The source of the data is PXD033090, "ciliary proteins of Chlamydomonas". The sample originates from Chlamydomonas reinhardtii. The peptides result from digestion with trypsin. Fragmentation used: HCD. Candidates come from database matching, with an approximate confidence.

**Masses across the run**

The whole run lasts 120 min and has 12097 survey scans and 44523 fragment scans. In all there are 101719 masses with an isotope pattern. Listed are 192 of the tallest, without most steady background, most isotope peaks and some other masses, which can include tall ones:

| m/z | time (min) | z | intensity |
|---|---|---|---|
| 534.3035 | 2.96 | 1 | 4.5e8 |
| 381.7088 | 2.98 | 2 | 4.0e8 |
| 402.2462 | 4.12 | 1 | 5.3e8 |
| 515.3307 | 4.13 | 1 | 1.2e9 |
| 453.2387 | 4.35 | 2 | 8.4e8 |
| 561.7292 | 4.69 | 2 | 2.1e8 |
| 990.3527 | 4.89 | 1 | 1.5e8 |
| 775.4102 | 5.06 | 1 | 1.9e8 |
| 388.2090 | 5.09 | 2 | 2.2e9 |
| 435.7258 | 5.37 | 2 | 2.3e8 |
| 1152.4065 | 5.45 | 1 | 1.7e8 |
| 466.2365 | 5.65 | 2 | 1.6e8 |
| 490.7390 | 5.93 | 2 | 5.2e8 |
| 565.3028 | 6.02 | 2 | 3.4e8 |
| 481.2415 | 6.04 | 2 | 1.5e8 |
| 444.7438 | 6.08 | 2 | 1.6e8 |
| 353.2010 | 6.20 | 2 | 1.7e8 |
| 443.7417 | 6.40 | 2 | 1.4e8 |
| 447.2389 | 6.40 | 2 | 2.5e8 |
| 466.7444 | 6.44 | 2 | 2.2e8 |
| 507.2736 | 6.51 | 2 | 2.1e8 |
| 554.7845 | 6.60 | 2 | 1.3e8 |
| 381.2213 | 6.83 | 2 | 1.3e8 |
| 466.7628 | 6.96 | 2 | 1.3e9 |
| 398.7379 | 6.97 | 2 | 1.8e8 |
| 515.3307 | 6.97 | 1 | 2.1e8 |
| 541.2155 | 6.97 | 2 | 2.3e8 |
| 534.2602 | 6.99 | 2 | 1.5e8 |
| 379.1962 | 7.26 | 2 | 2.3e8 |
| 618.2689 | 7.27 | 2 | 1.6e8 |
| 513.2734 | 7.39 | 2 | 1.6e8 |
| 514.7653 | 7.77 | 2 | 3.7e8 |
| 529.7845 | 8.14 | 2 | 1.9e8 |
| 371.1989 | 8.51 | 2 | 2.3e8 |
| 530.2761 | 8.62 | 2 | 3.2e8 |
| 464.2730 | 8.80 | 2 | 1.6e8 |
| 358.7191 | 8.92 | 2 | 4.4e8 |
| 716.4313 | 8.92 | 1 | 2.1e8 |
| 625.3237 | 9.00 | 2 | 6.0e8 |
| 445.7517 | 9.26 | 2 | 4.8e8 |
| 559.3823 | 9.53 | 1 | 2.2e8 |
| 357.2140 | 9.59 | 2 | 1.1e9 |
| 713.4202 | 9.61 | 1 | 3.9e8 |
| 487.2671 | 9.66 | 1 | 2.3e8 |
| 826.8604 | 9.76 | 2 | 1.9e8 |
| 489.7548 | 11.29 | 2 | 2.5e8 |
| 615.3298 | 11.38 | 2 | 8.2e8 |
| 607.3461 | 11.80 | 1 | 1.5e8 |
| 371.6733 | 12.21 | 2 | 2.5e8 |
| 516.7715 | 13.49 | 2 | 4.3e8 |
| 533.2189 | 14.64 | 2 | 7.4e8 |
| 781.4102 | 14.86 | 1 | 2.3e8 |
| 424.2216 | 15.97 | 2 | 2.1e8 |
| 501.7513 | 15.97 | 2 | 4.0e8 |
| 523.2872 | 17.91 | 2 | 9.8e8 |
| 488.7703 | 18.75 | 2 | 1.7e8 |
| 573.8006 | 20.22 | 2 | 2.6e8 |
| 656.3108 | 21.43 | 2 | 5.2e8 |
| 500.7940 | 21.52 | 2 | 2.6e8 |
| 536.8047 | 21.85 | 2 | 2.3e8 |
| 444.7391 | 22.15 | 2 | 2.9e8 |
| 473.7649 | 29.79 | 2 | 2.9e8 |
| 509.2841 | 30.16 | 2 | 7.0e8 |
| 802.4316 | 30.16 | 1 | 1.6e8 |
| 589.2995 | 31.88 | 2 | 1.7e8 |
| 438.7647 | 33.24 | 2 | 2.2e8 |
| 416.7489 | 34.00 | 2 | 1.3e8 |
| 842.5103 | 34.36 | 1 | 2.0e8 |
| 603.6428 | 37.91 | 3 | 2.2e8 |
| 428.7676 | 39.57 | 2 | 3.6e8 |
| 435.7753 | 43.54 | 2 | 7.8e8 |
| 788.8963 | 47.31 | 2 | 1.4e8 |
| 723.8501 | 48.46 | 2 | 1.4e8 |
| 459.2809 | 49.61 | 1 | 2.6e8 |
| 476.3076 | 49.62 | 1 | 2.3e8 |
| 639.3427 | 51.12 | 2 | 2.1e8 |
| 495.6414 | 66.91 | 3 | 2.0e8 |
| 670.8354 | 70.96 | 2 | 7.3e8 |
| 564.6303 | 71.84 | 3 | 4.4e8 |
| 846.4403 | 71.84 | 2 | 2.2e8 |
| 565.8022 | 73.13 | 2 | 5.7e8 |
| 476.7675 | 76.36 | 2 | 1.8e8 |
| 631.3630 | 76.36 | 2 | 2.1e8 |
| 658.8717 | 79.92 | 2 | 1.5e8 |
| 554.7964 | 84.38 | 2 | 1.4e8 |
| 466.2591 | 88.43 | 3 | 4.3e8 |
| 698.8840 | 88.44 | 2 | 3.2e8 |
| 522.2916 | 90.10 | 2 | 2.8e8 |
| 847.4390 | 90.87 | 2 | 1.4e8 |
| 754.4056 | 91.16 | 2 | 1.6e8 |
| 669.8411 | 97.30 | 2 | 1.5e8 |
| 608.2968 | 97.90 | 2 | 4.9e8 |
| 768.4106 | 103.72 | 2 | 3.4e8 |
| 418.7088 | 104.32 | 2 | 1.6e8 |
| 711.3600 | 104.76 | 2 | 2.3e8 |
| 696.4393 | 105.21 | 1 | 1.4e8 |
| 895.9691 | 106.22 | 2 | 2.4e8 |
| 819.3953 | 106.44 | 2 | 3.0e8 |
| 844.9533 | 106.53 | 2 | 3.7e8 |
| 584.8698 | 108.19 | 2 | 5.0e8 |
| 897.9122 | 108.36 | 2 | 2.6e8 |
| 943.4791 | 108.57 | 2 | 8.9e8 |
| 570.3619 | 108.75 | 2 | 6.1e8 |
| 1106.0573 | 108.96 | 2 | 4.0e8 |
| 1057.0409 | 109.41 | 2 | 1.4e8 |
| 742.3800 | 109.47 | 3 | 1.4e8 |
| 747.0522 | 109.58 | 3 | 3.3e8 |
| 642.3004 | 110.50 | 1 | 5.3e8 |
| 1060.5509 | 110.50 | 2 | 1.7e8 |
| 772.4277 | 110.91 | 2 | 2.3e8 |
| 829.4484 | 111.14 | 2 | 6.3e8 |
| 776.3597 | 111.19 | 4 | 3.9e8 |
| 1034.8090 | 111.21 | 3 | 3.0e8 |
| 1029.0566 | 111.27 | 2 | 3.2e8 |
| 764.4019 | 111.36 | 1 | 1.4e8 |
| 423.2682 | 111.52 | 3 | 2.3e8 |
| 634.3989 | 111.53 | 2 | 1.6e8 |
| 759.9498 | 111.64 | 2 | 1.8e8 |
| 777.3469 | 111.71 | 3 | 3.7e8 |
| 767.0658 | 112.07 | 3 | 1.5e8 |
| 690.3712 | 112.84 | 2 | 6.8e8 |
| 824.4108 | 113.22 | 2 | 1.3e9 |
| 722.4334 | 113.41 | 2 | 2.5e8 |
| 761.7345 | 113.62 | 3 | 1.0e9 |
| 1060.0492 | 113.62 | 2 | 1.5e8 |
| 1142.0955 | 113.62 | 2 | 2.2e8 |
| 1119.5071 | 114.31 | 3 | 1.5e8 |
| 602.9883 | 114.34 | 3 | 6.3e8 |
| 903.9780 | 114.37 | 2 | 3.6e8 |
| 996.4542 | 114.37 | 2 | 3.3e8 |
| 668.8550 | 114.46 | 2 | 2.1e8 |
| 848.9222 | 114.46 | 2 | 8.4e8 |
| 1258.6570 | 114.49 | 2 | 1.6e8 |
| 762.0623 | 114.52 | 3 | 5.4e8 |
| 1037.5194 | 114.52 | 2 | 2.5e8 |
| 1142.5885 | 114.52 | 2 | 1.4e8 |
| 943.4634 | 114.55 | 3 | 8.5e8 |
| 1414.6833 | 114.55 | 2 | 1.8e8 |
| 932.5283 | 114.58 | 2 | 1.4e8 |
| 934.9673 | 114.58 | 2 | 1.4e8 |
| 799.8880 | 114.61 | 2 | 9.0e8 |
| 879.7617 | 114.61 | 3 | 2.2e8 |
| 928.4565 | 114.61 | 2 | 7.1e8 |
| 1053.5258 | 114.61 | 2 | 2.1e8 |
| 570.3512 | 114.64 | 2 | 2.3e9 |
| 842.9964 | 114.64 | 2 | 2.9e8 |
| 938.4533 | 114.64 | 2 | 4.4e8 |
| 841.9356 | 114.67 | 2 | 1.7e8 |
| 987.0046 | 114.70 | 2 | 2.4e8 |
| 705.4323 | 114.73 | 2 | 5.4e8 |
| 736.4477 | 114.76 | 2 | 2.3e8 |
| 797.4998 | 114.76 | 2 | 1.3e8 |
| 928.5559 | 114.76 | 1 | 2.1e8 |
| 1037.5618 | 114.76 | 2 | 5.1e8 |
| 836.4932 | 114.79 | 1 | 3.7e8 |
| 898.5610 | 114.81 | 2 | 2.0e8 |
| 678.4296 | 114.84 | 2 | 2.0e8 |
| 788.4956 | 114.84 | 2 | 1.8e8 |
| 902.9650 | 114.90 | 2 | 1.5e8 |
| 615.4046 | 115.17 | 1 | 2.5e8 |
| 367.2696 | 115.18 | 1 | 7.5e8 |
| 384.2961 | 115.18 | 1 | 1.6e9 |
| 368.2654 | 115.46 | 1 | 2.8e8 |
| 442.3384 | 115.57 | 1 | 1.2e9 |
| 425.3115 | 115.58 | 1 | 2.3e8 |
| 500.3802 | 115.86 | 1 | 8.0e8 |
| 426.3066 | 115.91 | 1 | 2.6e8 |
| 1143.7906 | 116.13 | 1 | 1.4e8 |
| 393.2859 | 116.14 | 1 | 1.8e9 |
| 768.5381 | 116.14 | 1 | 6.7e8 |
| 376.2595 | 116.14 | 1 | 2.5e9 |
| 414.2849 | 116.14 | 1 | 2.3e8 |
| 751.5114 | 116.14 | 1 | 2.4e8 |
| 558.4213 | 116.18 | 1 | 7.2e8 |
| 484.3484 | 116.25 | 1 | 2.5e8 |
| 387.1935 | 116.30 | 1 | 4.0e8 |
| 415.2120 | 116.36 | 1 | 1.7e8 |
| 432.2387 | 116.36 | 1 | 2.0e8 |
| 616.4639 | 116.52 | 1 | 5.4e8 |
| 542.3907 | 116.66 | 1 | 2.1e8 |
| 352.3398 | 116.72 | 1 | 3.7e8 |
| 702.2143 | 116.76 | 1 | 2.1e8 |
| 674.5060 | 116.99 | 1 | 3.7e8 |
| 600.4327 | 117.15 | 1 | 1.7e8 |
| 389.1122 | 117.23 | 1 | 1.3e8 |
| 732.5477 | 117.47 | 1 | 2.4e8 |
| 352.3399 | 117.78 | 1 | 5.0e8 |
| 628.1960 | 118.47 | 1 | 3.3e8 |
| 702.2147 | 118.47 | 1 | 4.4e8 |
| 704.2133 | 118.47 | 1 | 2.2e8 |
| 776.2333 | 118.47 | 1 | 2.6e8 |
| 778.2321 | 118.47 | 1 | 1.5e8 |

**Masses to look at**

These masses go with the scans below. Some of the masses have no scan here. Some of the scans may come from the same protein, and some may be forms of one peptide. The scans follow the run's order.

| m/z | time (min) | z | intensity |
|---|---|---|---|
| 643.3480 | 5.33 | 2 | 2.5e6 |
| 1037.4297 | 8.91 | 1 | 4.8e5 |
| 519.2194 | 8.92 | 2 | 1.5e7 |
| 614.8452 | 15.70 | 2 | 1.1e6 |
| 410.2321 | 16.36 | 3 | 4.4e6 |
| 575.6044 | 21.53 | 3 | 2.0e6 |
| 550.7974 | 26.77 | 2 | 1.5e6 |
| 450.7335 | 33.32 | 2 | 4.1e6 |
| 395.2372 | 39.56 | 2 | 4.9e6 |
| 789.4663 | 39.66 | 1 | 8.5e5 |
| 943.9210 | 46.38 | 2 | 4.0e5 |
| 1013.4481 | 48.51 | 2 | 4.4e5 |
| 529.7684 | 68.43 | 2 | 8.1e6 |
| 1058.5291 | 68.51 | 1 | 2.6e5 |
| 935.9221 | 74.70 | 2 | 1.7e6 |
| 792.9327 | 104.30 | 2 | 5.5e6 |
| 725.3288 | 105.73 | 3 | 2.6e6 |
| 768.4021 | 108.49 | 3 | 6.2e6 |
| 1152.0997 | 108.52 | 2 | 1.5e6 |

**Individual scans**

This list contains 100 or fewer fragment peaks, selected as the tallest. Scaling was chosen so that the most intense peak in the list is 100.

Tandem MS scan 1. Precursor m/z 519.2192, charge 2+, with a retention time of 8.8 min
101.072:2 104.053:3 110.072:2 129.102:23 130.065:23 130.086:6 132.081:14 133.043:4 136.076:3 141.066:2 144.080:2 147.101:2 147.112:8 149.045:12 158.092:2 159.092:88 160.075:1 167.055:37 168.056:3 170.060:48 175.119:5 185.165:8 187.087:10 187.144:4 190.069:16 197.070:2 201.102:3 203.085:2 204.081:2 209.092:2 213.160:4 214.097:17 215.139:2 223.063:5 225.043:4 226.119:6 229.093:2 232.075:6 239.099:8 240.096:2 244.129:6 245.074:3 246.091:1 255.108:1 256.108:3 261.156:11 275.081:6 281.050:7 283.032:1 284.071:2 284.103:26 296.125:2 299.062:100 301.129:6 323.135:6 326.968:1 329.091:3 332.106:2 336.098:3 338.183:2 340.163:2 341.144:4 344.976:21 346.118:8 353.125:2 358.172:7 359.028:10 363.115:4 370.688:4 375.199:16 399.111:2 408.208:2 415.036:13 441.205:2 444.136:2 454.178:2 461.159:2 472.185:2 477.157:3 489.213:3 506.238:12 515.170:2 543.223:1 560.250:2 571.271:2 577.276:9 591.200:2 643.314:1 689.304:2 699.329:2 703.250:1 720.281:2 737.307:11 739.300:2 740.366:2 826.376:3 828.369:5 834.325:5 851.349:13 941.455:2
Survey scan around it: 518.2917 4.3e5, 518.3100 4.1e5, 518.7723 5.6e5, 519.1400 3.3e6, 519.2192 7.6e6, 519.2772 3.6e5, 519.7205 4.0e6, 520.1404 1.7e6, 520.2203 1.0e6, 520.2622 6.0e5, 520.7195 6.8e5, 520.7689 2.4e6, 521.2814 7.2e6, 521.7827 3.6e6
First choice: WNC[+57.0215]AMNNK, very high, 99%
From: Calcium-transporting ATPase (CHLRE_02g145100v5, A0A2K3E3U6)
What each peak is:
mz,ion
159.092,immonium W
284.103,b2-NH3
129.102,y1-H2O
375.199,y3
851.349,y7
506.238,y4
737.307,y6
261.156,y2
577.276,y5
147.112,y1
346.118,int NC[+57.0215]A
358.172,y3-NH3
244.129,y2-NH3
301.129,b2
130.086,y1-NH3
834.325,y7-NH3
133.043,immonium C(cam)
363.115,int C[+57.0215]AM
104.053,immonium M
477.157,int NC[+57.0215]AM
489.213,y4-NH3
720.281,y6-NH3
515.170,b4-NH3
560.250,y5-NH3
444.136,b3-NH3
461.159,b3

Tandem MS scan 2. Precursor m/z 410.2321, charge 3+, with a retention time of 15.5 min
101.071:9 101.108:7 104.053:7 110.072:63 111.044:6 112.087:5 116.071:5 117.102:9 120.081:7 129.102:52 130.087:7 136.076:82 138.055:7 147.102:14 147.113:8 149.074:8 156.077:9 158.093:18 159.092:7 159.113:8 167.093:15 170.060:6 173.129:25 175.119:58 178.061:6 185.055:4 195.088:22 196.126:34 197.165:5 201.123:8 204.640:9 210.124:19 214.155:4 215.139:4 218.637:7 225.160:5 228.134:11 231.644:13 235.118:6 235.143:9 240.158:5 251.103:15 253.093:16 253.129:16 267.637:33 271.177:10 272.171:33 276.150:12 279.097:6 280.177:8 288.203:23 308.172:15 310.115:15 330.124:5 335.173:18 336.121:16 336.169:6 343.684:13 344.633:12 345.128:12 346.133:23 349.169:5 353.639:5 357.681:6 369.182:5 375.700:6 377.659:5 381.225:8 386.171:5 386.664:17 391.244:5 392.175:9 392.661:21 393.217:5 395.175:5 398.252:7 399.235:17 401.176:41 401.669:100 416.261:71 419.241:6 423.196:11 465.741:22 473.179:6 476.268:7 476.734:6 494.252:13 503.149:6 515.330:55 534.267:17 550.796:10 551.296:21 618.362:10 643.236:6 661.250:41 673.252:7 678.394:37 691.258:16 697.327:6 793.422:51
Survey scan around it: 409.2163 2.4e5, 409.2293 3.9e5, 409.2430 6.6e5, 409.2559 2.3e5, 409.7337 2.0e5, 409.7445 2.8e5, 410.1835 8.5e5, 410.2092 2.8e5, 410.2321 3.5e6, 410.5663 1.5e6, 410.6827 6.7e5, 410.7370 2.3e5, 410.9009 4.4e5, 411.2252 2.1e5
First choice: KLGHDYVQLR, very high, 99%
From: Calcium-transporting ATPase (CHLRE_02g145100v5, A0A2K3E3U6)
What each peak is:
mz,ion
136.076,immonium Y
416.261,y3
110.072,immonium H
175.119,y1
515.330,y4
793.422,y6
678.394,y5
267.637,b5-NH3 2+
288.203,y2
195.088,int GH
465.741,y7 2+
551.296,b5
210.124,b4-NH3 2+
158.093,y1-NH3
399.235,y3-NH3
534.267,b5-NH3
253.093,int HD
167.093,int GH-CO
310.115,int GHD
308.172,int LGH
251.103,int DY-CO
494.252,y8 2+
276.150,b5 2+
423.196,int LGHD
228.134,int VQ
550.796,y9 2+
271.177,y2-NH3
101.071,immonium Q
218.637,b4 2+
398.252,y3-H2O
101.108,a1
279.097,int DY
357.681,b6 2+
419.241,b4-NH3
473.179,int GHDY
697.327,b6-NH3
349.169,b6-NH3 2+
112.087,immonium R-NH3
225.160,b2-NH3

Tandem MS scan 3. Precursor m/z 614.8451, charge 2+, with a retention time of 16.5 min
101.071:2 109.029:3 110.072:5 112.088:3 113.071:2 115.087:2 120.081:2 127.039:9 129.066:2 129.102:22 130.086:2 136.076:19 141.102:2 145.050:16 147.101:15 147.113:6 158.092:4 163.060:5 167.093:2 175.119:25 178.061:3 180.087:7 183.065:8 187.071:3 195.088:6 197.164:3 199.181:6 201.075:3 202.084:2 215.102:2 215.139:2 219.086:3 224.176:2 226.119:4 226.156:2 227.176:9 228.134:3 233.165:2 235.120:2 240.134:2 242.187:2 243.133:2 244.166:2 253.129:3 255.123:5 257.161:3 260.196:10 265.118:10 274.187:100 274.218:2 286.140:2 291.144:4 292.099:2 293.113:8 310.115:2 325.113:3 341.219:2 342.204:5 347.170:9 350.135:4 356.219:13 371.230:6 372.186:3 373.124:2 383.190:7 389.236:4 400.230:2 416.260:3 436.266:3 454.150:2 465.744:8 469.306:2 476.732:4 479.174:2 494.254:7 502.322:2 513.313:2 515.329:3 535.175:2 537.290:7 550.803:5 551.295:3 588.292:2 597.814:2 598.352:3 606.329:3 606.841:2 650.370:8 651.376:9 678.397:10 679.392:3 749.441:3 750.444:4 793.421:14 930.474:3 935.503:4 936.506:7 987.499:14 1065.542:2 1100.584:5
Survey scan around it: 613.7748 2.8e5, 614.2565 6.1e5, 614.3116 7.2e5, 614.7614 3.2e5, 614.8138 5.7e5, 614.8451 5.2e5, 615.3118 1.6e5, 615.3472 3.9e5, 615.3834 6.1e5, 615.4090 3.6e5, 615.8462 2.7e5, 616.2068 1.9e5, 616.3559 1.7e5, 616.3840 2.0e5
The same neutral mass as scan 2, in a different charge state. The peaks in common include scan 2's y1, y3, y4, y5, y6, y7 2+, y8 2+ and y9 2+.
First choice: KLGHDYVQLR, very high, 99%
From: Calcium-transporting ATPase (CHLRE_02g145100v5, A0A2K3E3U6)
What each peak is:
mz,ion
175.119,y1
136.076,immonium Y
987.499,y8
793.421,y6
678.397,y5
465.744,y7 2+
494.254,y8 2+
550.803,y9 2+
110.072,immonium H
1100.584,y9
158.092,y1-NH3
930.474,y7
551.295,b5
606.329,precursor-NH3 2+
416.260,y3
436.266,b4
515.329,y4
112.088,immonium R-NH3
341.219,int VQL
242.187,b2
310.115,int GHD
101.071,immonium Q
224.176,b2-H2O

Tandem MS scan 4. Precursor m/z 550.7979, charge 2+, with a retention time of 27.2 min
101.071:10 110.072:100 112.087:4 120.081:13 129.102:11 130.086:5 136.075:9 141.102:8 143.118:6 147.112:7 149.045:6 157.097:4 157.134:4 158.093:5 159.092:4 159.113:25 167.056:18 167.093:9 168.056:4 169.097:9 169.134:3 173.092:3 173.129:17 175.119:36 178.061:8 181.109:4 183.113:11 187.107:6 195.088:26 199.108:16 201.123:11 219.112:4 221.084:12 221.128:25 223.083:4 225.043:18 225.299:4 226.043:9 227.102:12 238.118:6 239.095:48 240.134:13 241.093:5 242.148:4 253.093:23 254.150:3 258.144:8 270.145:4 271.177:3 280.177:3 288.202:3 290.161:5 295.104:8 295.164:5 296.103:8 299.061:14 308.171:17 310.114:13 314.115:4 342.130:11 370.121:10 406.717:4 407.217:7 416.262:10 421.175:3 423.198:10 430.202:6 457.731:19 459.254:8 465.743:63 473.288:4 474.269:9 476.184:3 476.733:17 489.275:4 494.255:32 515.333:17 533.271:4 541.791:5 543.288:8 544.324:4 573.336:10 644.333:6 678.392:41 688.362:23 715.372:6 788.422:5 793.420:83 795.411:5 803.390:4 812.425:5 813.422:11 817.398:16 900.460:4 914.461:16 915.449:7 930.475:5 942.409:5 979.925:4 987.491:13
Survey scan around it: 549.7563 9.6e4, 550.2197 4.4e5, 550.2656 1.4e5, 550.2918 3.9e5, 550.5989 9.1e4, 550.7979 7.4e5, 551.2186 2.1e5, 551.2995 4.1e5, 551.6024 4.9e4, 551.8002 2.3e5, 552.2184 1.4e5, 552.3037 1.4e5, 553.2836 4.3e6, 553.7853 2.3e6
Compared with scan 2, the neutral mass is about 128.09 Da lighter. Shared peaks include that scan's y1, y2, y3, y4, y5, y6, y7 2+ and y8 2+. Shifted by that mass: scan 2's b5 to 423.198 (b4 here).
First choice: LGHDYVQLR, very high, 99%
From: Calcium-transporting ATPase (CHLRE_02g145100v5, A0A2K3E3U6)
What each peak is:
mz,ion
110.072,immonium H
793.420,y6
465.743,y7 2+
678.392,y5
175.119,y1
494.255,y8 2+
515.333,y4
308.171,b3
310.114,int GHD
987.491,y8
101.071,immonium Q
423.198,b4
416.262,y3
136.075,immonium Y
143.118,a2
290.161,b3-H2O
158.093,y1-NH3
930.475,y7
541.791,precursor-H2O 2+
112.087,immonium R-NH3
271.177,y2-NH3
288.202,y2
280.177,a3

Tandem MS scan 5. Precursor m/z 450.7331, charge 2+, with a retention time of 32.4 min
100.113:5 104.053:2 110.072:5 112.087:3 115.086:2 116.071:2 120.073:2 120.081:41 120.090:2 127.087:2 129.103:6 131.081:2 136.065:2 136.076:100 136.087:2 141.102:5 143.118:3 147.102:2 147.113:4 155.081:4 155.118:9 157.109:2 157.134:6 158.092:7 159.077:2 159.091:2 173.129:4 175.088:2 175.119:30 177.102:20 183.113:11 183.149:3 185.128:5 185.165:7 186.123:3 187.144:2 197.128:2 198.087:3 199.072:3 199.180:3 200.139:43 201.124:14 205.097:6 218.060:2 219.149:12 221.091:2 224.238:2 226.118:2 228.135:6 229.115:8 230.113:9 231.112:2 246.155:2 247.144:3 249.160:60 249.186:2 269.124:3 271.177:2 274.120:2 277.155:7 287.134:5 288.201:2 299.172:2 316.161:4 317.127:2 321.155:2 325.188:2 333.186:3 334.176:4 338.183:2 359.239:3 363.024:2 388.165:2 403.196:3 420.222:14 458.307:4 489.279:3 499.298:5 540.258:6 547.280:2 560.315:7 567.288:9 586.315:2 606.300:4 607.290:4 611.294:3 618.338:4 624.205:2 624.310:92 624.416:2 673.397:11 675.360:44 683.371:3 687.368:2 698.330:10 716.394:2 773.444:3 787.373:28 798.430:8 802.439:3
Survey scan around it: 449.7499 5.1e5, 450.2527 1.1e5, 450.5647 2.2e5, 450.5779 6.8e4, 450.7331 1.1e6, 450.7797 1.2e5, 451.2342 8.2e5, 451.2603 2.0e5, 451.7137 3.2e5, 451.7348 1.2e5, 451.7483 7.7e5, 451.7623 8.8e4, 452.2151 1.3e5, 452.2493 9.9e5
First choice: LYGFSSAR, very high, 99%
From: Calcium-transporting ATPase (CHLRE_02g145100v5, A0A2K3E3U6)
What each peak is:
mz,ion
136.076,immonium Y
624.310,y6
249.160,a2
120.081,immonium F
175.119,y1
787.373,y7
177.102,int GF-CO
420.222,y4
567.288,y5
277.155,b2
158.092,y1-NH3
205.097,int GF
334.176,b3
606.300,y6-H2O
112.087,immonium R-NH3
403.196,y4-NH3
333.186,y3
159.077,int SA
131.081,int SA-CO
221.091,int YG
246.155,y2
157.109,y1-H2O

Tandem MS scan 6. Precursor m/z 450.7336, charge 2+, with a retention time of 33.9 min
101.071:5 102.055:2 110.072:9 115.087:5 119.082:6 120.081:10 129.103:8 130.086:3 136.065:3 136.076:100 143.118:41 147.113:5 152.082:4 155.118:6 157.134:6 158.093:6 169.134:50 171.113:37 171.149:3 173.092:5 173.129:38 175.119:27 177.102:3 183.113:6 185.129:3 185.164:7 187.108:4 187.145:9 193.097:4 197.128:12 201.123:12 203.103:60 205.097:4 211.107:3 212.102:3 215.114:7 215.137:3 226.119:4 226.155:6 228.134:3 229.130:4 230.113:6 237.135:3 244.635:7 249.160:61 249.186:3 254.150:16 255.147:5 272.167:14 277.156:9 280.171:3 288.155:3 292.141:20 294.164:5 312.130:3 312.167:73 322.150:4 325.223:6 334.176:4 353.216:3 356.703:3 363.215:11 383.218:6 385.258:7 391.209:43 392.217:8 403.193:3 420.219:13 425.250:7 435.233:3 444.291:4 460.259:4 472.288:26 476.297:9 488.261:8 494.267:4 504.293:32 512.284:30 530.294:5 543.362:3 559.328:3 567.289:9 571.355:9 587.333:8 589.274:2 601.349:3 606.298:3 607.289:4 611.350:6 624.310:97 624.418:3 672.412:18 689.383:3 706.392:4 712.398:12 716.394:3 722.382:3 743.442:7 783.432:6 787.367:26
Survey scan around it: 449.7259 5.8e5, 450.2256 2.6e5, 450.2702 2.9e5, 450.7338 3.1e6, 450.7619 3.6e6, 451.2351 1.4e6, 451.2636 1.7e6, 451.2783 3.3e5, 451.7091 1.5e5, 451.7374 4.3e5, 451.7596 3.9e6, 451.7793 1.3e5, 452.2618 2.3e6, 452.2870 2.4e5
Same precursor as scan 5, but 2 min later. Recurring here: scan 5's b2, b3, y1, y4, y5, y6 and y7.
First choice: LYGFSSAR, very high, 99%
From: Calcium-transporting ATPase (CHLRE_02g145100v5, A0A2K3E3U6)
What each peak is:
mz,ion
136.076,immonium Y
624.310,y6
249.160,a2
175.119,y1
787.367,y7
420.219,y4
120.081,immonium F
277.156,b2
567.289,y5
158.093,y1-NH3
607.289,y6-NH3
334.176,b3
229.130,y2-NH3
403.193,y4-NH3
606.298,y6-H2O

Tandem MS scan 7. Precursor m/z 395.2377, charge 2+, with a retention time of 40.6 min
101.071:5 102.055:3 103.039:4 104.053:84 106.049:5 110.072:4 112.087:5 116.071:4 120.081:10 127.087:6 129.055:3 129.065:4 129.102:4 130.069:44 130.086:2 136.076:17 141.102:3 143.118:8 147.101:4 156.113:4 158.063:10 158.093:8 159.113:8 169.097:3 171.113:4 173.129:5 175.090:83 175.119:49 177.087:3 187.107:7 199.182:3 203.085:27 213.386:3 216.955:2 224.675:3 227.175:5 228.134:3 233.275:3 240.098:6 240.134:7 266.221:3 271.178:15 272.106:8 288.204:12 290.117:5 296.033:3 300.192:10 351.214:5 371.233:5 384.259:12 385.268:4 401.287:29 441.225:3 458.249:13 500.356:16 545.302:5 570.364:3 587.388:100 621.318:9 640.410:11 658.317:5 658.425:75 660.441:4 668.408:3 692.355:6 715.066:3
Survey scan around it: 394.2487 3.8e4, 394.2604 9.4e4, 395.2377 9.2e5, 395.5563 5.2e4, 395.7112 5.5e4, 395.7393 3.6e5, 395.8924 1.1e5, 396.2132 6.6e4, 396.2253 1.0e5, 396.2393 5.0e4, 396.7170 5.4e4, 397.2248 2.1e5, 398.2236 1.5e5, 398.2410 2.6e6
First choice: MASVLLR, very high, 99%
From: Calcium-transporting ATPase (CHLRE_02g145100v5, A0A2K3E3U6)
What each peak is:
mz,ion
587.388,y5
104.053,immonium M
175.090,a2
658.425,y6
175.119,y1
401.287,y3
203.085,b2
500.356,y4
271.178,y2-NH3
384.259,y3-NH3
288.204,y2
640.410,y6-H2O
300.192,int SVL
158.093,y1-NH3
272.106,b3-H2O
159.113,int SV-CO
187.107,int SV
290.117,b3
227.175,int LL
112.087,immonium R-NH3
570.364,y5-NH3
199.182,int LL-CO
169.097,int SV-H2O

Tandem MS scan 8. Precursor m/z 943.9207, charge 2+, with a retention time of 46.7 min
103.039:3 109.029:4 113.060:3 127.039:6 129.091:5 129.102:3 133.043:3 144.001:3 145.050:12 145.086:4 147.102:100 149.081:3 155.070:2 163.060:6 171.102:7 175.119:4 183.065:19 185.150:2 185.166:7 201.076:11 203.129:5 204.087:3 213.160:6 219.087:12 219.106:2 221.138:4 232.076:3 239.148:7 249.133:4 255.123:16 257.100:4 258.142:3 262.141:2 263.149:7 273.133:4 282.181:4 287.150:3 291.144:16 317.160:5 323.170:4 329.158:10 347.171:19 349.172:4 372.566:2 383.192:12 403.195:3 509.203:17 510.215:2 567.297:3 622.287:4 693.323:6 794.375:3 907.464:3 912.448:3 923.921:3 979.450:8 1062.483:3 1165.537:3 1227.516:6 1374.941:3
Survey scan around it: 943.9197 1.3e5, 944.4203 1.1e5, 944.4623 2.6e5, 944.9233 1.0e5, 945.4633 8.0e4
First choice: VLSAC[+57.0215]ETM[+15.9949]GGATAIC[+57.0215]SDK, very high, 99%
From: Calcium-transporting ATPase (CHLRE_02g145100v5, A0A2K3E3U6)
What each peak is:
mz,ion
509.203,y4
979.450,y10
185.166,a2
213.160,b2
693.323,y6
622.287,y5
349.172,y3
282.181,b3-H2O
129.102,y1-H2O
794.375,y7
133.043,immonium C(cam)
1062.483,y11-CH4SO
262.141,y2

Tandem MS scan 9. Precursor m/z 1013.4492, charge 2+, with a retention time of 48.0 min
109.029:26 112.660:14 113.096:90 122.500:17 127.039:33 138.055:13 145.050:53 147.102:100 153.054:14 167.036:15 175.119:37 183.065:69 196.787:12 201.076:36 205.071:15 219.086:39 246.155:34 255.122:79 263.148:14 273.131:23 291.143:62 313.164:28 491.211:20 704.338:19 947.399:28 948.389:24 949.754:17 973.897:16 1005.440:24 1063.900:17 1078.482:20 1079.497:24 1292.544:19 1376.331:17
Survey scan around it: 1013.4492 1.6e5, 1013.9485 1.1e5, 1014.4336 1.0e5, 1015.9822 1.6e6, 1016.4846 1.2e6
First choice: C[+57.0215]SSLMRPDGSTEPMTEAR with an M+1 precursor, low, 60%
From: Calcium-transporting ATPase (CHLRE_02g145100v5, A0A2K3E3U6), if the peptide is right
What each peak is:
mz,ion
175.119,y1
246.155,y2
947.399,b8
1078.482,y10
704.338,y6

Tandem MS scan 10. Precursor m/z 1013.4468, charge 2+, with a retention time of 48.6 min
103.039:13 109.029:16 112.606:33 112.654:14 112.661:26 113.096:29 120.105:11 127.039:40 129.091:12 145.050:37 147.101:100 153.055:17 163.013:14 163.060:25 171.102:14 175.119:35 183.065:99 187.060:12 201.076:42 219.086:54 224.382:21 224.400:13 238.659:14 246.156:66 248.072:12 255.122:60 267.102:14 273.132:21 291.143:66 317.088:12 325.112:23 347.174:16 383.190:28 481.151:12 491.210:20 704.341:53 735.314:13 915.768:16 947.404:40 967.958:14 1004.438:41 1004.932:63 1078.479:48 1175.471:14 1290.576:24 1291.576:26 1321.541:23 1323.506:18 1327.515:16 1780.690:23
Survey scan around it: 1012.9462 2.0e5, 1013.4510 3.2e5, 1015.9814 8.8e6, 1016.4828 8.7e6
First choice: C[+57.0215]SSLMRPDGSTEPMTEAR with an M+1 precursor, high, 90%
From: Calcium-transporting ATPase (CHLRE_02g145100v5, A0A2K3E3U6)
What each peak is:
mz,ion
246.156,y2
704.341,y6
1078.479,y10
1004.438,b9
947.404,b8
175.119,y1
1291.576,y12 iso1
1290.576,y12
1321.541,b12
1175.471,b11-NH3
735.314,b6
317.088,b3-H2O
248.072,b2

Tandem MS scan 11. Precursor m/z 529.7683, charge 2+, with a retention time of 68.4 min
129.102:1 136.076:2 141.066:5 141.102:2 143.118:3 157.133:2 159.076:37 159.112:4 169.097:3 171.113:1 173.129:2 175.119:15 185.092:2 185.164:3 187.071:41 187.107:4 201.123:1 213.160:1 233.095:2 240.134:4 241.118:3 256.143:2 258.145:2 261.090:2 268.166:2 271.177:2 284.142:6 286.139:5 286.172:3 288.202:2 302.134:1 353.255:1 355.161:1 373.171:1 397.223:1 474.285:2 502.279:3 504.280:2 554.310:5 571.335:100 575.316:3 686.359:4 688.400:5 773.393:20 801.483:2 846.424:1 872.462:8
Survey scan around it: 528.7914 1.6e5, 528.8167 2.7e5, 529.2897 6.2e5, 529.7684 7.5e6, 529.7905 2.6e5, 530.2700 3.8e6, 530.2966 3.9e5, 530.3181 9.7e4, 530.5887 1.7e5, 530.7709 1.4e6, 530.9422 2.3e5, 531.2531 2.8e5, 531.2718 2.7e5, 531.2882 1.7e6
First choice: DAVSDPWIR, very high, 99%
From: Calcium-transporting ATPase (CHLRE_02g145100v5, A0A2K3E3U6)
What each peak is:
mz,ion
571.335,y4
187.071,b2
159.076,a2
773.393,y6
175.119,y1
872.462,y7
554.310,y4-NH3
286.139,b3
686.359,y5
187.107,int VS
159.112,int VS-CO
169.097,int VS-H2O
286.172,y4 2+
143.118,int AV-CO
258.145,a3
474.285,y3
271.177,y2-NH3
288.202,y2
397.223,int PWI
171.113,int AV
302.134,int VSD
355.161,b4-H2O
373.171,b4

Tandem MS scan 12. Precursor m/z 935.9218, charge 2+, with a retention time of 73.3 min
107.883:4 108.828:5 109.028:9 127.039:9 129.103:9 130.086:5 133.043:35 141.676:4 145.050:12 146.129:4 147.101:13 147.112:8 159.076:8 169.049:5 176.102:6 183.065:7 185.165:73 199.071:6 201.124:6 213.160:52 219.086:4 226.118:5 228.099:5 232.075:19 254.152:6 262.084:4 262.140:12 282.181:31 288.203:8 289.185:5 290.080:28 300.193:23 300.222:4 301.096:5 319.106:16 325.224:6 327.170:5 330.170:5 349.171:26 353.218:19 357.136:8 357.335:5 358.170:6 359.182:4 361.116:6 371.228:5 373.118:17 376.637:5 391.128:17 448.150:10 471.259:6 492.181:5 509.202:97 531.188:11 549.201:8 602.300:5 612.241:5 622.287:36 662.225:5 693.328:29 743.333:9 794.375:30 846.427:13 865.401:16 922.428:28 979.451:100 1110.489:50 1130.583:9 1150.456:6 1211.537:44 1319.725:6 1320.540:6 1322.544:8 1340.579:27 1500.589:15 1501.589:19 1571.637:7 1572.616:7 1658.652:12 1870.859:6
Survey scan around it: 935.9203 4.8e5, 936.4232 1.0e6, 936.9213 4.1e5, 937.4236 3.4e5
Relative to scan 8, this peptide measures about 16.00 Da lighter. Shared peaks include that scan's b2, y2, y3, y4, y5, y6, y7 and y10.
First choice: VLSAC[+57.0215]ETMGGATAIC[+57.0215]SDK, very high, 99%
From: Calcium-transporting ATPase (CHLRE_02g145100v5, A0A2K3E3U6)
What each peak is:
mz,ion
979.451,y10
509.202,y4
185.165,a2
213.160,b2
1110.489,y11
1211.537,y12
622.287,y5
133.043,immonium C(cam)
282.181,b3-H2O
794.375,y7
693.328,y6
290.080,int C[+57.0215]E
922.428,y9
1340.579,y13
349.171,y3
300.193,b3
353.218,b4-H2O
232.075,int AC[+57.0215]
1501.589,y14 iso1
373.118,int C[+57.0215]ET-H2O
391.128,int C[+57.0215]ET
865.401,y8
319.106,int SAC[+57.0215]
1500.589,y14
262.140,y2
1658.652,y16
448.150,int SAC[+57.0215]E
129.103,y1-H2O
743.333,b7-H2O
159.076,int SA
147.112,y1
1571.637,y15
361.116,int AC[+57.0215]E
201.124,int LS
492.181,y4-NH3
130.086,y1-NH3
371.228,b4
301.096,int SAC[+57.0215]-H2O
262.084,int C[+57.0215]E-CO

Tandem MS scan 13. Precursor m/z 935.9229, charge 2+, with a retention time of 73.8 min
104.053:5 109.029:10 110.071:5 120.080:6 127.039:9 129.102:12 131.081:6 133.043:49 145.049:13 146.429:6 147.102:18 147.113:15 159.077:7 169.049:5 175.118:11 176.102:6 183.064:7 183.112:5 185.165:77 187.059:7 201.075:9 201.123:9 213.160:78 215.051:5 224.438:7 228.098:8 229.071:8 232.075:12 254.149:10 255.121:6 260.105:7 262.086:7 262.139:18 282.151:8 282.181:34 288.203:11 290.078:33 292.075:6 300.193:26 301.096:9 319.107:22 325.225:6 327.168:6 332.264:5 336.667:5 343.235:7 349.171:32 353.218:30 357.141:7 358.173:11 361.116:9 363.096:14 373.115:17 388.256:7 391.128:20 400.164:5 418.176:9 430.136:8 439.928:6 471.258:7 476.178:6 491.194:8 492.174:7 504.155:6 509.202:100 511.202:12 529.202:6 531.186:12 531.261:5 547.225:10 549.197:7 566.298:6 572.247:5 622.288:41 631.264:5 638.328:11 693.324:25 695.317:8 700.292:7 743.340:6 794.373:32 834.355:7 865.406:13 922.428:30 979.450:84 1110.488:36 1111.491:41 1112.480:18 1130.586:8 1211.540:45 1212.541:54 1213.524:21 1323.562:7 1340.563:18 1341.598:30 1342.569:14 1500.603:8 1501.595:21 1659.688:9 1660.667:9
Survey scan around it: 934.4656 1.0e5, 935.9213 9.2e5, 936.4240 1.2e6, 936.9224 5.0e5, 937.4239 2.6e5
The same precursor as scan 12. The peaks in common include scan 12's y6, y7, y8, y9, y10, y11, y12 and y14.
First choice: VLSAC[+57.0215]ETMGGATAIC[+57.0215]SDK, very high, 99%
From: Calcium-transporting ATPase (CHLRE_02g145100v5, A0A2K3E3U6)
What each peak is:
mz,ion
509.202,y4
979.450,y10
213.160,b2
185.165,a2
1212.541,y12 iso1
133.043,immonium C(cam)
1211.540,y12
1111.491,y11 iso1
622.288,y5
1110.488,y11
282.181,b3-H2O
290.078,int C[+57.0215]E
349.171,y3
794.373,y7
922.428,y9
353.218,b4-H2O
300.193,b3
693.324,y6
319.107,int SAC[+57.0215]
391.128,int C[+57.0215]ET
262.139,y2
373.115,int C[+57.0215]ET-H2O
147.113,y1
363.096,int C[+57.0215]SD
865.406,y8
232.075,int AC[+57.0215]
129.102,y1-H2O
301.096,int SAC[+57.0215]-H2O
201.123,int LS
361.116,int AC[+57.0215]E
1500.603,y14
491.194,y4-H2O
492.174,y4-NH3
1323.562,y13-NH3
262.086,int C[+57.0215]E-CO
159.077,int SA
476.178,int IC[+57.0215]SD
131.081,int SA-CO
743.340,b7-H2O
183.112,int LS-H2O
531.261,b5
104.053,immonium M

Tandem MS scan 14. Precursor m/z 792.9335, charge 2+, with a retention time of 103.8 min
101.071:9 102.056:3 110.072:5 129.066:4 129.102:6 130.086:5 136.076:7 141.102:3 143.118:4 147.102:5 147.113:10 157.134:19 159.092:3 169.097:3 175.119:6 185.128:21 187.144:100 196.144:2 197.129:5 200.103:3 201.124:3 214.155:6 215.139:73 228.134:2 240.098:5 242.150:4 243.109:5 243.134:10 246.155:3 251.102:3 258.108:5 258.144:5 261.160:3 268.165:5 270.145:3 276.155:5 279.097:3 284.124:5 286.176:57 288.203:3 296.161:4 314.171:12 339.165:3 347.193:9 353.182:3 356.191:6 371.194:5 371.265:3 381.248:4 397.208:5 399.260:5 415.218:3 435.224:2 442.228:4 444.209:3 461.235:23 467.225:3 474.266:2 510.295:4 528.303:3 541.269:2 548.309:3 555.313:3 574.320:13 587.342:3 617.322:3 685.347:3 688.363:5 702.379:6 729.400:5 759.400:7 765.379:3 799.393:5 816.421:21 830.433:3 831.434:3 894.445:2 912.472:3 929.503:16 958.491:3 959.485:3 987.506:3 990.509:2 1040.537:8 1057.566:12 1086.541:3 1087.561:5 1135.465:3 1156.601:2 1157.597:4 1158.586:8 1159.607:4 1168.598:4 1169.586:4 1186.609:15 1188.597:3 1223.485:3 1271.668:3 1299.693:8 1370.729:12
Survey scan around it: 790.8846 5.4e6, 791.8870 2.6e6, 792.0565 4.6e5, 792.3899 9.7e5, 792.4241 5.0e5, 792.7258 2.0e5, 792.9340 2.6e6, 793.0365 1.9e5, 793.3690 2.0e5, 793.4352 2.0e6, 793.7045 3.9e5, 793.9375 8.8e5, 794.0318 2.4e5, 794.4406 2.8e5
First choice: TIALEQLNQINAEK, very high, 99%
From: Calcium-transporting ATPase (CHLRE_02g145100v5, A0A2K3E3U6)
What each peak is:
mz,ion
187.144,a2
215.139,b2
286.176,b3
461.235,y4
816.421,y7
185.128,int IA
157.134,int IA-CO
929.503,y8
1186.609,y10
574.320,y5
1057.566,y9
314.171,int ALE
1370.729,y12
243.134,int LE
147.113,y1
101.071,immonium Q
347.193,y3
1040.537,y9-NH3
1299.693,y11
129.102,y1-H2O
214.155,int QL-CO
356.191,int QLN
702.379,y6
371.194,int LEQ
399.260,b4
276.155,y2
240.098,int EQ-H2O
243.109,int NQ
197.129,b2-H2O
258.108,int EQ
258.144,y2-H2O
268.165,b3-H2O
130.086,y1-NH3
799.393,y7-NH3
381.248,b4-H2O
1169.586,y10-NH3
442.228,int ALEQ
510.295,b5-H2O
1168.598,y10-H2O
242.150,int QL
296.161,int ALE-H2O
353.182,int LEQ-H2O
685.347,y6-NH3
444.209,y4-NH3
371.265,a4
528.303,b5
102.056,immonium E
912.472,y8-NH3
228.134,int LN

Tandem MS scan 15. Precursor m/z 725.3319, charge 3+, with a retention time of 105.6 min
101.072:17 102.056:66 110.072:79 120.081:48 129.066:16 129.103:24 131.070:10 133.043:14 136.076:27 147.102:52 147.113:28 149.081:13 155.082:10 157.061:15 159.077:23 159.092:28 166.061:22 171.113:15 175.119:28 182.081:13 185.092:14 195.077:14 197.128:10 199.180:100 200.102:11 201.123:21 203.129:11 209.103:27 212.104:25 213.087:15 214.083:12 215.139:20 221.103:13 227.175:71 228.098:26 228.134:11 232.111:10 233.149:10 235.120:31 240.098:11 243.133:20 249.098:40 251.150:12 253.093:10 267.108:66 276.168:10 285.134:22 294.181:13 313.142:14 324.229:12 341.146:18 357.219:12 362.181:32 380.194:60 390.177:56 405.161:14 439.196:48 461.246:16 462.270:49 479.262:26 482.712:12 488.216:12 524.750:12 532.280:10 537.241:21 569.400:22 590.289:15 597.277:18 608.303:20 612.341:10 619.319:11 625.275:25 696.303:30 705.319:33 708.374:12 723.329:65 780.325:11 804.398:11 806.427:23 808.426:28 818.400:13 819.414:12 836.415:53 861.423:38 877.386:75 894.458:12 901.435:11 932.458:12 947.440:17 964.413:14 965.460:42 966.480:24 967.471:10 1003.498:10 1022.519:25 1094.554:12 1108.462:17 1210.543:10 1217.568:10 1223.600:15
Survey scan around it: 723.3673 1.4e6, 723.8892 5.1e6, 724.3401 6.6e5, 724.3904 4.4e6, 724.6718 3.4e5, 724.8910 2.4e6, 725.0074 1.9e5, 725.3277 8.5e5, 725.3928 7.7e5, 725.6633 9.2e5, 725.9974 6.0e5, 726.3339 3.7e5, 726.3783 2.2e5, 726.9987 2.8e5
First choice: EHLVEDLETGSSPNEFHAY, very high, 99%
From: Calcium-transporting ATPase (CHLRE_02g145100v5, A0A2K3E3U6)
What each peak is:
mz,ion
110.072,immonium H
877.386,y7
102.056,a1
267.108,b2
723.329,b6
380.194,b3
390.177,y3
836.415,b7
120.081,immonium F
439.196,y7 2+
965.460,b8
249.098,b2-H2O
705.319,b6-H2O
362.181,b3-H2O
209.103,int HA
136.076,immonium Y
479.262,b4
625.275,int PNEFH
212.104,int PN
159.077,int TG
285.134,int FH
537.241,y4
608.303,b5
215.139,int LE-CO
243.133,int LE
341.146,int PNE
1108.462,y10
947.440,b8-H2O
461.246,b4-H2O
590.289,b5-H2O
964.413,y8
185.092,int SP
818.400,b7-H2O
182.081,y1
524.750,b9-H2O 2+
482.712,y8 2+
251.150,int HL
488.216,int PNEF
780.325,y6
1210.543,b11

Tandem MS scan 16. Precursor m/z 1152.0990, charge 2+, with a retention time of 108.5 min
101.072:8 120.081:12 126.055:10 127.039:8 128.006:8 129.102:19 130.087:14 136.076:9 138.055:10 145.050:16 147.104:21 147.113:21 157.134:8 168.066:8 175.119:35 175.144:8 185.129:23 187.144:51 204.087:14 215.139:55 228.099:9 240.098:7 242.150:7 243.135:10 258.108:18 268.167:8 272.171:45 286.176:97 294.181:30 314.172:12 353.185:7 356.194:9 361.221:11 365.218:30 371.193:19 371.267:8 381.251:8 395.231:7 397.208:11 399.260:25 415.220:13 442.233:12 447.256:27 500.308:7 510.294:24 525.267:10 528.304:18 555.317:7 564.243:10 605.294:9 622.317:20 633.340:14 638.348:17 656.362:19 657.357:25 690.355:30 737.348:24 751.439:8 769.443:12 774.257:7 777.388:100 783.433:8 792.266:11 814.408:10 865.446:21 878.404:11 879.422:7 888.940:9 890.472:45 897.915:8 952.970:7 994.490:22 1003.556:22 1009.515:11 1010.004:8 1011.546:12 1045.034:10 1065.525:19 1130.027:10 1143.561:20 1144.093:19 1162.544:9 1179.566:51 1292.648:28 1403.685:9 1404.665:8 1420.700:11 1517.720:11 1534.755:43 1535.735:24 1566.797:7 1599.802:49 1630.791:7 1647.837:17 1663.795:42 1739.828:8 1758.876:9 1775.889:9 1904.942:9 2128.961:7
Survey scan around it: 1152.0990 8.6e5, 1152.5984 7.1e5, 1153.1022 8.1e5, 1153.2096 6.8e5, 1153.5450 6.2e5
Compared with scan 14, this peptide measures about 718.33 Da heavier. Recurring here: scan 14's b2, b3, b4, b5 and y1. Moved by the same mass: that scan's y2 to 994.490 (y8 here), y3 to 1065.525 (y9 here), y4 to 1179.566 (y10 here), y5 to 1292.648 (y11 here), y6 to 1420.700 (y12 here).
First choice: TIALEQLNQINAEKDQEAFK, very high, 99%
From: Calcium-transporting ATPase (CHLRE_02g145100v5, A0A2K3E3U6)
What each peak is:
mz,ion
286.176,b3
215.139,b2
1179.566,y10
187.144,a2
1534.755,y13
294.181,y2
365.218,y3
1292.648,y11
399.260,b4
510.294,b5-H2O
737.348,y6
185.129,int IA
994.490,y8
865.446,y7
147.113,y1
622.317,y5
129.102,y1-H2O
1065.525,y9
371.193,int LEQ
656.362,b6
258.108,int EQ
528.304,b5
638.348,b6-H2O
1647.837,y14
130.087,y1-NH3
314.172,int ALE
442.233,int ALEQ
120.081,immonium F
1011.546,b9
769.443,b7
1009.515,y17 2+
1420.700,y12
1517.720,y13-NH3
1045.034,y18 2+
243.135,int LE
605.294,y5-NH3
356.194,int QLN
1775.889,y15
1162.544,y10-NH3
1758.876,y15-NH3
1403.685,y12-NH3
1904.942,y16
371.267,a4
751.439,b7-H2O
381.251,b4-H2O
268.167,b3-H2O
101.072,immonium Q
157.134,int IA-CO
353.185,int LEQ-H2O
952.970,y16 2+
500.308,a5
240.098,int EQ-H2O
242.150,int QL

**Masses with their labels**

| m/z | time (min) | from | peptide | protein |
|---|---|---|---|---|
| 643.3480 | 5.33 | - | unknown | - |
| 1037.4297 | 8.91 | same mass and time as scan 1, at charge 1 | WNC[+57.0215]AMNNK | Calcium-transporting ATPase (A0A2K3E3U6) |
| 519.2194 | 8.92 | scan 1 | WNC[+57.0215]AMNNK | Calcium-transporting ATPase (A0A2K3E3U6) |
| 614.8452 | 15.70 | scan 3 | KLGHDYVQLR | Calcium-transporting ATPase (A0A2K3E3U6) |
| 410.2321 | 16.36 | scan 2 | KLGHDYVQLR | Calcium-transporting ATPase (A0A2K3E3U6) |
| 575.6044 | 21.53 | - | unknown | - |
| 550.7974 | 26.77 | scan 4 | LGHDYVQLR | Calcium-transporting ATPase (A0A2K3E3U6) |
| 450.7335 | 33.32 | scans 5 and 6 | LYGFSSAR | Calcium-transporting ATPase (A0A2K3E3U6) |
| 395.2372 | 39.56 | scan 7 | MASVLLR | Calcium-transporting ATPase (A0A2K3E3U6) |
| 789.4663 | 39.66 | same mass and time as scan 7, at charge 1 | MASVLLR | Calcium-transporting ATPase (A0A2K3E3U6) |
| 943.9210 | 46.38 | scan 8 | VLSAC[+57.0215]ETM[+15.9949]GGATAIC[+57.0215]SDK | Calcium-transporting ATPase (A0A2K3E3U6) |
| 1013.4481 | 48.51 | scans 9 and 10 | C[+57.0215]SSLMRPDGSTEPMTEAR with an M+1 precursor | Calcium-transporting ATPase (A0A2K3E3U6) |
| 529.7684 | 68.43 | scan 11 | DAVSDPWIR | Calcium-transporting ATPase (A0A2K3E3U6) |
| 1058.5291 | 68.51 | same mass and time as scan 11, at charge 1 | DAVSDPWIR | Calcium-transporting ATPase (A0A2K3E3U6) |
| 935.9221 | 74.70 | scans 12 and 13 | VLSAC[+57.0215]ETMGGATAIC[+57.0215]SDK | Calcium-transporting ATPase (A0A2K3E3U6) |
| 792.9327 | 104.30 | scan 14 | TIALEQLNQINAEK | Calcium-transporting ATPase (A0A2K3E3U6) |
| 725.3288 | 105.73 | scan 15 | EHLVEDLETGSSPNEFHAY | Calcium-transporting ATPase (A0A2K3E3U6) |
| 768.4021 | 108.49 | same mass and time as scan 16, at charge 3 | TIALEQLNQINAEKDQEAFK | Calcium-transporting ATPase (A0A2K3E3U6) |
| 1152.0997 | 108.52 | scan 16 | TIALEQLNQINAEKDQEAFK | Calcium-transporting ATPase (A0A2K3E3U6) |

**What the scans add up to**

- Scans 1, 2, 3, 4, 5, 6, 7, 8, 10, 11, 12, 13, 14, 15 and 16: 11 peptides of Calcium-transporting ATPase (CHLRE_02g145100v5, A0A2K3E3U6). These scans cover residues 4-42, 225-233, 363-380, 420-427, 454-463, 473-480, 482-488 and 510-527 of its 1184 residues. Scan 9 may belong here too.